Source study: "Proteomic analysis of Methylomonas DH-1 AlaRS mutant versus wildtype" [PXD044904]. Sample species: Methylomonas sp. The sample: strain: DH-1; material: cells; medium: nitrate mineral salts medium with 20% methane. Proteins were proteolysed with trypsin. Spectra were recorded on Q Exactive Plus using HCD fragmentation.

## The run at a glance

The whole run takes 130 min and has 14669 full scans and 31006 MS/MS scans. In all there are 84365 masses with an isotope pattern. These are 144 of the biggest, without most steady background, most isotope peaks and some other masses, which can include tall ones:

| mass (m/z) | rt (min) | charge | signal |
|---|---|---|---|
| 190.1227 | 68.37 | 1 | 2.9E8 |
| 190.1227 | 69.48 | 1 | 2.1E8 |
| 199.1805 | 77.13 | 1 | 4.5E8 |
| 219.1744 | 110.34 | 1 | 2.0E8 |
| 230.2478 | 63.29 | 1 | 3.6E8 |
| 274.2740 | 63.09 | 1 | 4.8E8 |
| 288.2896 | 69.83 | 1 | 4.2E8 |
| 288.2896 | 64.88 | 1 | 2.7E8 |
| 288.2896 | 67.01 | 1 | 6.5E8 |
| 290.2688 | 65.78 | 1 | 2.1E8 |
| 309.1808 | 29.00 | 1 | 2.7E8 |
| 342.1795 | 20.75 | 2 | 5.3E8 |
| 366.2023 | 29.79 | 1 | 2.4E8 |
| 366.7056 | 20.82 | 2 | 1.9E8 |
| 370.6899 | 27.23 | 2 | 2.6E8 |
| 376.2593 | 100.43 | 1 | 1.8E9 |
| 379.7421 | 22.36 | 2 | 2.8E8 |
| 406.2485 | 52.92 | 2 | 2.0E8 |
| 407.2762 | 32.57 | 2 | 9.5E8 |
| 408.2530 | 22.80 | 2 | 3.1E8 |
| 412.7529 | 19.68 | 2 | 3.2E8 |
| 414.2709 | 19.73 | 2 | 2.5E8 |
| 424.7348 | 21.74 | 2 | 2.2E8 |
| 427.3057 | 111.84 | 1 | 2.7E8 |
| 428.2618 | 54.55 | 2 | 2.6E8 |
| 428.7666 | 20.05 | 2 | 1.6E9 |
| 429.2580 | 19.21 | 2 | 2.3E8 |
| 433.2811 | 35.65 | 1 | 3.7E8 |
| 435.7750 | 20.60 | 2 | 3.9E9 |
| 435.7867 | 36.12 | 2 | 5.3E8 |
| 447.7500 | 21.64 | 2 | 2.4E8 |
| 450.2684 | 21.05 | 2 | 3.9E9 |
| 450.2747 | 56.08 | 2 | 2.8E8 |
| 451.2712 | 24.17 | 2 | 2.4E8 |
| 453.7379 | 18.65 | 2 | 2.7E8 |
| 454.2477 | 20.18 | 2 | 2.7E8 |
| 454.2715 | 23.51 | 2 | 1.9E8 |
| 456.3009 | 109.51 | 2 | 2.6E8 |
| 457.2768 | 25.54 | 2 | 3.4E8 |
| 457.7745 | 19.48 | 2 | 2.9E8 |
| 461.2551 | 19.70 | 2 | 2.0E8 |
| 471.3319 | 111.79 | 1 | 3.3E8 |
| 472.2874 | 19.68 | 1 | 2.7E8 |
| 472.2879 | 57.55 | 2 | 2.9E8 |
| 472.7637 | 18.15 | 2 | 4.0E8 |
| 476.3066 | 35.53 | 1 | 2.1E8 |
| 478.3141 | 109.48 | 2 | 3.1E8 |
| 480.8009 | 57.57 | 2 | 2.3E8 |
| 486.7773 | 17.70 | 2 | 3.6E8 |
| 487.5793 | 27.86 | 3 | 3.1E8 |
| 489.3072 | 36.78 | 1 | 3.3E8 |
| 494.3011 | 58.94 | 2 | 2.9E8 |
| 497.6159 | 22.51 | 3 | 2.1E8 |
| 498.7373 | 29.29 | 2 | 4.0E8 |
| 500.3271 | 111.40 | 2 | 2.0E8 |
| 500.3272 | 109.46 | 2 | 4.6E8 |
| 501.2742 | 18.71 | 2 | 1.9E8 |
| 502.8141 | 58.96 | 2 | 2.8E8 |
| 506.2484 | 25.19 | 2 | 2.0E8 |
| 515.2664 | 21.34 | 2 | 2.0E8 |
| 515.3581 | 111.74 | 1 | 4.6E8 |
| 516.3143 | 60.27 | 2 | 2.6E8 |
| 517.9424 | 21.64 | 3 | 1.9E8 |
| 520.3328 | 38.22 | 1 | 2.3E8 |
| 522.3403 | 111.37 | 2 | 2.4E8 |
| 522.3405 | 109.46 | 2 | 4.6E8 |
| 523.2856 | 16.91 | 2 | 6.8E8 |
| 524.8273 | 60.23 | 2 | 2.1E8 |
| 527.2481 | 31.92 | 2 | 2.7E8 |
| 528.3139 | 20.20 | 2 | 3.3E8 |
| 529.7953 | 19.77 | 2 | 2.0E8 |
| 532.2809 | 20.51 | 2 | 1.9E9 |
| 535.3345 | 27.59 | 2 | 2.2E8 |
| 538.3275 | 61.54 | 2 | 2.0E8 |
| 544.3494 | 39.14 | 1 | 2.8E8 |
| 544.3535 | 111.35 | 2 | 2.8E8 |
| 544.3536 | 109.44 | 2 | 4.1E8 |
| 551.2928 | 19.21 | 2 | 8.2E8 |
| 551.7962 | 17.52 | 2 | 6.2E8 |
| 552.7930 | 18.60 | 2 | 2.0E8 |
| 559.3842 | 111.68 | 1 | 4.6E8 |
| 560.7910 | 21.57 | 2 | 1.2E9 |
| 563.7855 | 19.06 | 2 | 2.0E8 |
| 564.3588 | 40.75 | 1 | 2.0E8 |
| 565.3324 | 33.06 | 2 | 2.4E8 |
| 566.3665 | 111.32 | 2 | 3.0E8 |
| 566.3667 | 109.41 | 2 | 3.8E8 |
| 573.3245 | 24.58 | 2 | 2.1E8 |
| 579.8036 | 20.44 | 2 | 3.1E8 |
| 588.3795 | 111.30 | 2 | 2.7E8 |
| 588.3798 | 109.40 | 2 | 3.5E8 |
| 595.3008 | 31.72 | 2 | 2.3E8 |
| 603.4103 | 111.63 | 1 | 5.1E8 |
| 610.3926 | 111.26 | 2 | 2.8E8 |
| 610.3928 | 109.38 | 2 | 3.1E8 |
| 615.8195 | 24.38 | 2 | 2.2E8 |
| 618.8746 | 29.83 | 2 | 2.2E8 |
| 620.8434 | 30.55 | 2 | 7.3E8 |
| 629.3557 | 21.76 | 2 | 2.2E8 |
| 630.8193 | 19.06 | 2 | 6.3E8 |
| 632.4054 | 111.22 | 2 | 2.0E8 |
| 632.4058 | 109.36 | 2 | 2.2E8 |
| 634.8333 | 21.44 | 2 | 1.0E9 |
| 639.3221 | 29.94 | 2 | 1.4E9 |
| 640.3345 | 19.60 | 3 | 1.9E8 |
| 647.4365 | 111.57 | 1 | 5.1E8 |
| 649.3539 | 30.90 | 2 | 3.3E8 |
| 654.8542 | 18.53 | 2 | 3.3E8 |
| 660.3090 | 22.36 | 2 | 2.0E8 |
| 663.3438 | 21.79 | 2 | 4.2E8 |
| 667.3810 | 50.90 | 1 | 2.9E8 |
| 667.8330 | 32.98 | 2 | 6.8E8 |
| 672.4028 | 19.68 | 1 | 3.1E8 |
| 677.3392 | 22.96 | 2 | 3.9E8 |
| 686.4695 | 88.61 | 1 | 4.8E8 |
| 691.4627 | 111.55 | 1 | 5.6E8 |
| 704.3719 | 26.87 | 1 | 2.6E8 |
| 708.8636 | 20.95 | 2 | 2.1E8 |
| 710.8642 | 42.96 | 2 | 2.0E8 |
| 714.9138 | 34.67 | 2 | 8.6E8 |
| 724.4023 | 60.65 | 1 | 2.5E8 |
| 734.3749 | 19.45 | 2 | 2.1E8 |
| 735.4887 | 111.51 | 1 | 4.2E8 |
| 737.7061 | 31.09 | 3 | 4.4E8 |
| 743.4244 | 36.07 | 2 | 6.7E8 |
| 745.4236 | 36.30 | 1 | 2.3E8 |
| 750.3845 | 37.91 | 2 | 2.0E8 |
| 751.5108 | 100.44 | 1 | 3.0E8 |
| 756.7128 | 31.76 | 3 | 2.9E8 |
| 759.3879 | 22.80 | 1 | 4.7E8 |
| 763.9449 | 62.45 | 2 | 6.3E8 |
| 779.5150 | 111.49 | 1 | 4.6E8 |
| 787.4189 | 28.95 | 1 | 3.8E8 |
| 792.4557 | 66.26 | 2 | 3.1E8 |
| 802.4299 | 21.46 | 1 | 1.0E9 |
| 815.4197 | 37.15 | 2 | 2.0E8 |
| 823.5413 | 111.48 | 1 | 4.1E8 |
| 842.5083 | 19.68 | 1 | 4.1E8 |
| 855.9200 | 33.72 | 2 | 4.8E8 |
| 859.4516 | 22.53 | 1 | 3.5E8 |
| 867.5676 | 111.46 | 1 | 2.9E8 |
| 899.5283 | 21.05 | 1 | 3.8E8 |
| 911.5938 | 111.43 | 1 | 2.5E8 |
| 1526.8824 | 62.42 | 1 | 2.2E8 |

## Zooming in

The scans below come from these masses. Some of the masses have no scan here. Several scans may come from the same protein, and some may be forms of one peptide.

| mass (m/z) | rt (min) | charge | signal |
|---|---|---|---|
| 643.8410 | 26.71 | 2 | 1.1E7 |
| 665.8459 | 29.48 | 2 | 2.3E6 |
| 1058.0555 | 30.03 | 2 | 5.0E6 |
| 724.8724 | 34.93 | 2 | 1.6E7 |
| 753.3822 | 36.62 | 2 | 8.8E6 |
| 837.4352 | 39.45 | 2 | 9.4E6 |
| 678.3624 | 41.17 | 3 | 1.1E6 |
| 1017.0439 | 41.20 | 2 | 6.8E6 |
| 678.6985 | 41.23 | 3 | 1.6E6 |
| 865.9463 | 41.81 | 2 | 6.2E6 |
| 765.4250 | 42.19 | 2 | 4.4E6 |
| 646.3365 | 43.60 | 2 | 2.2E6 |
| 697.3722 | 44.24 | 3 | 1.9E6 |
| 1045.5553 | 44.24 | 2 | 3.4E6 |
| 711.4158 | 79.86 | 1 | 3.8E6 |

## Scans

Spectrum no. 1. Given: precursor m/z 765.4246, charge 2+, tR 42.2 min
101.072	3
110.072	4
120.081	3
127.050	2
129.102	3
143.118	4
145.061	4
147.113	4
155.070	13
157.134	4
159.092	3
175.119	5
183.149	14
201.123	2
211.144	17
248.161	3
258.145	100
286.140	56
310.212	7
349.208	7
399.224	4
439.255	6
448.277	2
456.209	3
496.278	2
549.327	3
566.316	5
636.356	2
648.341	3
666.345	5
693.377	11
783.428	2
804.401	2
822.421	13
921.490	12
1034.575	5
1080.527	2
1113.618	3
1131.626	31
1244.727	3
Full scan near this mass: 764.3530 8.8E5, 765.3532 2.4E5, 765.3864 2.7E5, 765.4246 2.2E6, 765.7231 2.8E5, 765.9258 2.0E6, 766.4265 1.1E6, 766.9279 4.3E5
Interpreted peaks: y1 +K (147.113); y2 +T (248.161); y3 +T (349.208); y4 +V (448.277); y5 +T (549.327); y6 +S (636.356); y7 +G (693.377); y8 +E (822.421); y9 +V (921.490); y10 +L (1034.575); y11 +P (1131.626); y11 2+ (566.316); b2 +(+57.02)-DL (286.140); b3 +L (399.224); b4 +P (496.278); y1-H2O (129.102); y11-H2O (1113.618); a1 (145.061); a2 (258.145); int LP-CO (183.149); int TV (201.123); int LP (211.144); int PLV (310.212); int PLVE (439.255)
First choice: (+57.02)-DLLPLVEGSTVTTK
How sure: 0.65
Close rivals: D(+57.02)LLPLVEGSTVTTK, probability 0.05; other, probability 0.30
The fragments leave the site open.

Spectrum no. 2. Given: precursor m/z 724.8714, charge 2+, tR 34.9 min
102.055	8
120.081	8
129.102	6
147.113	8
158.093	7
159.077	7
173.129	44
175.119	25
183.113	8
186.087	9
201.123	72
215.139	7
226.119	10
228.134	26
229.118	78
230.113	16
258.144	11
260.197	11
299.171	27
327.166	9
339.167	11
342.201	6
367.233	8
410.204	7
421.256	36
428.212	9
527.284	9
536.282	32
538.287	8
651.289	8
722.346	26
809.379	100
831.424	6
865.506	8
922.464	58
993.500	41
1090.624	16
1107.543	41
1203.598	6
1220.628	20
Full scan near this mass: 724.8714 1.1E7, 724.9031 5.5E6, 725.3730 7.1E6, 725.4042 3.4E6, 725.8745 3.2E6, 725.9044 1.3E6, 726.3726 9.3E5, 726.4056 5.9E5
Interpreted peaks: y1 +R (175.119); y3 +FV (421.256); y4 +D (536.282); y6 +AD (722.346); y7 +S (809.379); y8 +L (922.464); y9 +A (993.500); y10 +N (1107.543); y11 +L (1220.628); b2 +VE (229.118); b3 +L (342.201); b5 +NA (527.284); y1-NH3 (158.093); y11-NH3 (1203.598); a2 (201.123); int SA (159.077); int NA (186.087); int LN (228.134); int LNA (299.171); int ELNA (428.212); Imm-E (102.055); Imm-F (120.081)
First choice: VELNALSADDFVR
How sure: 0.99

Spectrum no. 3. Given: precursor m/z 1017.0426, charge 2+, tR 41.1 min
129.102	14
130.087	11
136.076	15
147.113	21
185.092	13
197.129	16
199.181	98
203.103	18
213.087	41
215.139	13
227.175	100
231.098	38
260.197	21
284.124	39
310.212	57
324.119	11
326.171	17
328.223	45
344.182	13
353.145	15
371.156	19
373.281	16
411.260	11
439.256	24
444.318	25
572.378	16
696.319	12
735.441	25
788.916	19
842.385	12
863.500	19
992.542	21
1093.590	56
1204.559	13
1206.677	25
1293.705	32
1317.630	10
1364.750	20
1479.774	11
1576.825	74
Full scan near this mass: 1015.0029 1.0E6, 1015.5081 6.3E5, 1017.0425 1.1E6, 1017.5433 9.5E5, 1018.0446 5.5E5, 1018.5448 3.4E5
Interpreted peaks: y1 +K (147.113); y2 +L (260.197); y3 +L (373.281); y4 +A (444.318); y5 +Q (572.378); y6 +Y (735.441); y7 +Q (863.500); y8 +E (992.542); y9 +T (1093.590); y10 +L (1206.677); y11 +S (1293.705); y12 +A (1364.750); y13 +D (1479.774); y14 +P (1576.825); y14 2+ (788.916); b2 +IL (227.175); b3 +T (328.223); y1-H2O (129.102); y1-NH3 (130.087); b3-H2O (310.212); b4-H2O (439.256); a2 (199.181); int PD-CO (185.092); int LT-H2O (197.129); int TE-CO (203.103); int PD (213.087); int LT (215.139); int TE (231.098); int PDA (284.124); int LTE-H2O (326.171); int LTE (344.182); int PDAS (371.156); Imm-Y (136.076)
First choice: ILTEPDASLTEQYQALLK
How sure: 0.99

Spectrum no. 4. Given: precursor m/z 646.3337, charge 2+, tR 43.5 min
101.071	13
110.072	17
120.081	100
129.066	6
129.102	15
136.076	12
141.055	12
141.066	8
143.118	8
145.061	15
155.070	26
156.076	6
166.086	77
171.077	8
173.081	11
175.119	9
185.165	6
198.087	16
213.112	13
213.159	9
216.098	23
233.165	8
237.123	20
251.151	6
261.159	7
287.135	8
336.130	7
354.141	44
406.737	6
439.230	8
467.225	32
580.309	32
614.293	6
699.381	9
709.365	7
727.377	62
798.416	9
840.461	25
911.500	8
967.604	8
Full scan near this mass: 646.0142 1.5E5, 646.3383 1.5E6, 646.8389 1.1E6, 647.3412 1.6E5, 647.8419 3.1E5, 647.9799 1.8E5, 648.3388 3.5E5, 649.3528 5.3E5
Interpreted peaks: y1 +F (166.086); y2 +A (237.123); b3 +TDH (354.141); b4 +I (467.225); b5 +L (580.309); b6 +F (727.377); b7 +I (840.461); b8 +A (911.500); b3-H2O (336.130); b6-H2O (709.365); a4 (439.230); a6 (699.381); int GA-CO (101.071); int GA (129.066); int SG (145.061); int ASG-H2O (198.087); int ASG (216.098); int LF-CO (233.165); int HI (251.151); int LF (261.159); int ASGA (287.135); Imm-H (110.072); Imm-F (120.081)
First choice: TDHILFIASGAF
How sure: 0.90

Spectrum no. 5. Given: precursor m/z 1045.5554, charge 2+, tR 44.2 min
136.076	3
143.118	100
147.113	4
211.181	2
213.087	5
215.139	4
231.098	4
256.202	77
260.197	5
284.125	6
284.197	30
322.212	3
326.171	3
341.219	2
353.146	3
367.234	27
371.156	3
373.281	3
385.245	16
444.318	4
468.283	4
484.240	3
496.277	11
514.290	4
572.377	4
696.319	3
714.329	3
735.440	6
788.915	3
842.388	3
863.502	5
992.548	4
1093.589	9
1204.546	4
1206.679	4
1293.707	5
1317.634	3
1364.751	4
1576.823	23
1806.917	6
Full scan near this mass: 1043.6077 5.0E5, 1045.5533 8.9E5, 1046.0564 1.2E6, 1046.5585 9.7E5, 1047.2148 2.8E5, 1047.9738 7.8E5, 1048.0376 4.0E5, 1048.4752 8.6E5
Against scan 3, this peptide measures about 57.03 Da heavier. Recurring here: scan 3's y7, y8, y9, y10, y11, y12, y14 and y14 2+. Shifted by that mass: scan 3's b2 to 284.197, b3 to 385.245.
Interpreted peaks: y1 +K (147.113); y2 +L (260.197); y3 +L (373.281); y4 +A (444.318); y5 +Q (572.377); y6 +Y (735.440); y7 +Q (863.502); y8 +E (992.548); y9 +T (1093.589); y10 +L (1206.679); y11 +S (1293.707); y12 +A (1364.751); y14 +PD (1576.823); y14 2+ (788.915); y16 +TE (1806.917); b2 +(+57.02)-IL (284.197); b3 +T (385.245); b4 +E (514.290); b3-H2O (367.234); b4-H2O (496.277); a1 (143.118); a2 (256.202); int PD (213.087); int LT (215.139); int TE (231.098); int PDA (284.125); int PDAS (371.156); int PDASL (484.240); Imm-Y (136.076)
First choice: (+57.02)-ILTEPDASLTEQYQALLK
How sure: 0.70
Close rivals: other, probability 0.30

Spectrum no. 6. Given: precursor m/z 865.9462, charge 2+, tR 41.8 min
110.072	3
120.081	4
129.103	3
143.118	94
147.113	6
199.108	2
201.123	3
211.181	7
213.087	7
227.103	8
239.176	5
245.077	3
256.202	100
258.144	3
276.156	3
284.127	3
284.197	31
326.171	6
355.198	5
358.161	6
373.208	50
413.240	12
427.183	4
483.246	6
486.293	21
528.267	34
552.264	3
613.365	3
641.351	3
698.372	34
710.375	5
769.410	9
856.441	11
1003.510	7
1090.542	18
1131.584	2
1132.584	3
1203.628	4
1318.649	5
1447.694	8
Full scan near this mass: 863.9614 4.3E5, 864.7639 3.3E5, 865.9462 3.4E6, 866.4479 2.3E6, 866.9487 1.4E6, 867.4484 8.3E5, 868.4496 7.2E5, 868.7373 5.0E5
Interpreted peaks: y1 +K (147.113); y2 +E (276.156); y3 +P (373.208); y4 +L (486.293); y6 +PD (698.372); y7 +A (769.410); y8 +S (856.441); y9 +F (1003.510); y10 +S (1090.542); y11 +I (1203.628); y12 +D (1318.649); y13 +E (1447.694); b2 +(+57.02)-LL (284.197); b3 +E (413.240); b4 +D (528.267); b5 +I (641.351); y1-H2O (129.103); y2-H2O (258.144); y3-H2O (355.198); b6-H2O (710.375); a1 (143.118); a2 (256.202); int PE-CO (199.108); int IS (201.123); int PD (213.087); int PE (227.103); int ED (245.077); int PDL (326.171); int LED (358.161); int PDLPE (552.264); Imm-F (120.081)
First choice: (+57.02)-LLEDISFSAPDLPEK
How sure: 0.70
Close rivals: other, probability 0.30

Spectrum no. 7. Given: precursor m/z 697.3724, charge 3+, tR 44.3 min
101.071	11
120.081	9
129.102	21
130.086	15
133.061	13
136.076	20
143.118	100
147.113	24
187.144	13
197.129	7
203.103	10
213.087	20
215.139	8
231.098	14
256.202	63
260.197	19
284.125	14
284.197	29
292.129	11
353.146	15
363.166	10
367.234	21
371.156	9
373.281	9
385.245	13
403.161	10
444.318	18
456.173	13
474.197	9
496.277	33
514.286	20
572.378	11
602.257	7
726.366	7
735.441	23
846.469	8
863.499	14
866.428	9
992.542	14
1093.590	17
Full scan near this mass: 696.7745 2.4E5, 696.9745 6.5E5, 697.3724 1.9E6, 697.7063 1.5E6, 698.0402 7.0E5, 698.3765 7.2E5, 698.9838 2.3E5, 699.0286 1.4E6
Compared with scan 3, this peptide measures about 57.02 Da heavier. Shared peaks include scan 3's y2, y3, y4, y5, y6, y7, y8 and y9. Moved by the same mass: that scan's b2 to 284.197, b3 to 385.245.
Interpreted peaks: y1 +K (147.113); y2 +L (260.197); y3 +L (373.281); y3 2+ (187.144); y4 +A (444.318); y5 +Q (572.378); y6 +Y (735.441); y7 +Q (863.499); y8 +E (992.542); y9 +T (1093.590); b2 +(+57.02)-IL (284.197); b3 +T (385.245); b4 +E (514.286); b6 +PD (726.366); y1-H2O (129.102); y1-NH3 (130.086); y7-NH3 (846.469); b3-H2O (367.234); b4-H2O (496.277); b8-H2O (866.428); a1 (143.118); a2 (256.202); int LT-H2O (197.129); int TE-CO (203.103); int PD (213.087); int LT (215.139); int TE (231.098); int PDA (284.125); int QY (292.129); int YQA (363.166); int PDAS (371.156); Imm-Q (101.071); Imm-Y (136.076)
First choice: (+57.02)-ILTEPDASLTEQYQALLK
How sure: 0.70
Close rivals: other, probability 0.30

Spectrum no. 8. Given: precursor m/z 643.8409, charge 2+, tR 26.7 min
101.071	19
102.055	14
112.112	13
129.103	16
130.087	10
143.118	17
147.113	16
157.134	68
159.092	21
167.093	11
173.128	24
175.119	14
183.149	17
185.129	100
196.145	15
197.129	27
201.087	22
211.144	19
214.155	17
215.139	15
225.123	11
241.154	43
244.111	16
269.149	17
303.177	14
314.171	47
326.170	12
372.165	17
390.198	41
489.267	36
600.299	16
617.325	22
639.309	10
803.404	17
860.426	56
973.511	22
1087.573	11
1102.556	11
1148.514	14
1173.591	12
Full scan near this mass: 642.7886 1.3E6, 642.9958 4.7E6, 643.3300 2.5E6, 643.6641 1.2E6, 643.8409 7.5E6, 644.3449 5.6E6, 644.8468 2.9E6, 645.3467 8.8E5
Interpreted peaks: y1 +K (147.113); y3 +NE (390.198); y4 +V (489.267); y5 +Q (617.325); y6 +W (803.404); y7 +G (860.426); y8 +L (973.511); y9 +E (1102.556); y10 +A (1173.591); b2 +IA (185.129); b3 +E (314.171); y1-H2O (129.103); y1-NH3 (130.087); y5-NH3 (600.299); a2 (157.134); int AE (201.087); int GWQ (372.165); Imm-Q (101.071); Imm-E (102.055); Imm-W (159.092)
First choice: IAELGWQVNEK
How sure: 0.99

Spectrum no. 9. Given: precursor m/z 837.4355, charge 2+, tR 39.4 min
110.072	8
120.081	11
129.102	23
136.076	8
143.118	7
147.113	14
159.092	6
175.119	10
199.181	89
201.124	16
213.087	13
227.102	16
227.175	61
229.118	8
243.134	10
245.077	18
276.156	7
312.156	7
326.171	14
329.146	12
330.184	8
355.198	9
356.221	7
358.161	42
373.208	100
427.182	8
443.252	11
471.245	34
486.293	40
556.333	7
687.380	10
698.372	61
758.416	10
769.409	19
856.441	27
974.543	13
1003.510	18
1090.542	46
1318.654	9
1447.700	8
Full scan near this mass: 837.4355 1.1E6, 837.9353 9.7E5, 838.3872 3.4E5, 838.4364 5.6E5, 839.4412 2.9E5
Interpreted peaks: y1 +K (147.113); y2 +E (276.156); y3 +P (373.208); y4 +L (486.293); y6 +PD (698.372); y7 +A (769.409); y8 +S (856.441); y9 +F (1003.510); y10 +S (1090.542); y12 +DI (1318.654); y13 +E (1447.700); b2 +LL (227.175); b3 +E (356.221); b4 +D (471.245); y1-H2O (129.102); y3-H2O (355.198); a2 (199.181); a4 (443.252); int IS (201.124); int PD (213.087); int PE (227.102); int DI (229.118); int LE (243.134); int ED (245.077); int PDL (326.171); int LED (358.161); Imm-F (120.081)
First choice: LLEDISFSAPDLPEK
How sure: 0.99

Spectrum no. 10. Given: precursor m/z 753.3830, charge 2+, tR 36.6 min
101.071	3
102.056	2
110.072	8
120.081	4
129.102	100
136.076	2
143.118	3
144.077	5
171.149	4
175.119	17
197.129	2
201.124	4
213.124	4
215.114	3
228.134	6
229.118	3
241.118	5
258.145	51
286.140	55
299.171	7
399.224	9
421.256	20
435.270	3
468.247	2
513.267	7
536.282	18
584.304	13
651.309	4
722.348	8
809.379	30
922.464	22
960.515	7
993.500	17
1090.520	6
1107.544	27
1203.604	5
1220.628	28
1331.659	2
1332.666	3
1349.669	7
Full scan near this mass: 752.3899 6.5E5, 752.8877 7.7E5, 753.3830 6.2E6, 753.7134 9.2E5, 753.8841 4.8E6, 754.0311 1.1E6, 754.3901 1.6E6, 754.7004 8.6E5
Against scan 2, this peptide measures about 57.02 Da heavier. Shared peaks include that scan's y3, y4, y6, y7, y8, y9, y10 and y11. Moved by the same mass: scan 2's b2 to 286.140, b3 to 399.224, b5 to 584.304.
Interpreted peaks: y1 +R (175.119); y3 +FV (421.256); y4 +D (536.282); y5 +D (651.309); y6 +A (722.348); y7 +S (809.379); y8 +L (922.464); y9 +A (993.500); y10 +N (1107.544); y11 +L (1220.628); y12 +E (1349.669); b2 +(+57.02)-VE (286.140); b3 +L (399.224); b4 +N (513.267); b5 +A (584.304); b12 (1331.659); y10-NH3 (1090.520); y11-NH3 (1203.604); a1 (129.102); a2 (258.145); int LS (201.124); int LN (228.134); int LNA (299.171); Imm-E (102.056); Imm-F (120.081); b12 isotope (1332.666)
First choice: (+57.02)-VELNALSADDFVR
How sure: 0.85
Close rivals: other, probability 0.15

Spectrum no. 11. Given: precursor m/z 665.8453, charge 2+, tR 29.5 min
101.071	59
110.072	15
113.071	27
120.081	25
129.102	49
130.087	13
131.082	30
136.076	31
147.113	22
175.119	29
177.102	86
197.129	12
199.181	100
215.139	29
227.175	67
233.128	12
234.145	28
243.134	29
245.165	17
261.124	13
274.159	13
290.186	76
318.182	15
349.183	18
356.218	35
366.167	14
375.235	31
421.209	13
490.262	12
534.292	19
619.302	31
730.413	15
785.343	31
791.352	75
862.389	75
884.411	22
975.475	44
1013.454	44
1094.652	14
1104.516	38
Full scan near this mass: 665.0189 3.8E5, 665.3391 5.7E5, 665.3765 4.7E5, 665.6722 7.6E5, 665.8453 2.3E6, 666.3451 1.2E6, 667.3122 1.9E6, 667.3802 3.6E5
Interpreted peaks: y1 +R (175.119); y3 +LS (375.235); y4 +D (490.262); y5 +E (619.302); y7 +GD (791.352); y8 +A (862.389); y9 +L (975.475); y10 +E (1104.516); b2 +LL (227.175); b3 +E (356.218); a2 (199.181); int LE-CO (215.139); int LE (243.134)
First choice: LLELAGDEDLSR
How sure: 0.99

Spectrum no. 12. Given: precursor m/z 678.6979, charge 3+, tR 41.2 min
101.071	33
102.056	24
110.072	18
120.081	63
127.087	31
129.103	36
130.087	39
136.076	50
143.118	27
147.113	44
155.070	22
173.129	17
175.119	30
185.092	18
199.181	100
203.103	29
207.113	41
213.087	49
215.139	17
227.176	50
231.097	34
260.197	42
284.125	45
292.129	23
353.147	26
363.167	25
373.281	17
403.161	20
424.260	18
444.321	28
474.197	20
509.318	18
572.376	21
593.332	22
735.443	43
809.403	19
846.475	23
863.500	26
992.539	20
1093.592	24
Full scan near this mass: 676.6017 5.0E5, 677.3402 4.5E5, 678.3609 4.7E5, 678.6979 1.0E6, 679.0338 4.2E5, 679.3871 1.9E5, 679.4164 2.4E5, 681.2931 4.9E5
Interpreted peaks: y1 +K (147.113); y2 +L (260.197); y3 +L (373.281); y4 +A (444.321); y5 +Q (572.376); y6 +Y (735.443); y7 +Q (863.500); y8 +E (992.539); y9 +T (1093.592); b2 +IL (227.176); y1-H2O (129.103); y1-NH3 (130.087); y7-NH3 (846.475); b8-H2O (809.403); a2 (199.181); int PD-CO (185.092); int TE-CO (203.103); int PD (213.087); int LT (215.139); int TE (231.097); int PDA (284.125); int QY (292.129); int YQA (363.167); Imm-Q (101.071); Imm-E (102.056); Imm-Y (136.076)
First choice: ILTEPDASLTEQYQALLK as its M+1 isotope
How sure: 0.99

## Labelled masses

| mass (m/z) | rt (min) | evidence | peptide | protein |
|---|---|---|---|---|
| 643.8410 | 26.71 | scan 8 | IAELGWQVNEK | hslU |
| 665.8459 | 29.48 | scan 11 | LLELAGDEDLSR | hslU |
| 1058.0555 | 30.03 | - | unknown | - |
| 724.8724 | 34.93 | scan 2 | VELNALSADDFVR | hslU |
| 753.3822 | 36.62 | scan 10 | (+57.02)-VELNALSADDFVR | hslU |
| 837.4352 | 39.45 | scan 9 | LLEDISFSAPDLPEK | hslU |
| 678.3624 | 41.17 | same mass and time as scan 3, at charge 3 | ILTEPDASLTEQYQALLK | hslU |
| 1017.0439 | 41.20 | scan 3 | ILTEPDASLTEQYQALLK | hslU |
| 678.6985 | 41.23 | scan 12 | ILTEPDASLTEQYQALLK as its M+1 isotope | hslU |
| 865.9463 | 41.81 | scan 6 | (+57.02)-LLEDISFSAPDLPEK (uncertain) | hslU, if the peptide is right |
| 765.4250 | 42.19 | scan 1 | (+57.02)-DLLPLVEGSTVTTK (uncertain) | hslU, if the peptide is right |
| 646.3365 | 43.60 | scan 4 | TDHILFIASGAF | hslU |
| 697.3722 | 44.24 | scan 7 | (+57.02)-ILTEPDASLTEQYQALLK (uncertain) | hslU, if the peptide is right |
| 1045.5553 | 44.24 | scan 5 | (+57.02)-ILTEPDASLTEQYQALLK (uncertain) | hslU, if the peptide is right |
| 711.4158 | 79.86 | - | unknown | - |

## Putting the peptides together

- Scans 2, 3, 4, 8, 9, 10, 11 and 12: 6 peptides of ATP-dependent protease ATPase subunit HslU (hslU, A0A177NB64, Methylomonas koyamae). These scans cover residues 295-306, 326-356, 372-382, 398-412 and 425-436 of its 439 residues. Scans 1, 5, 6 and 7 may belong here too.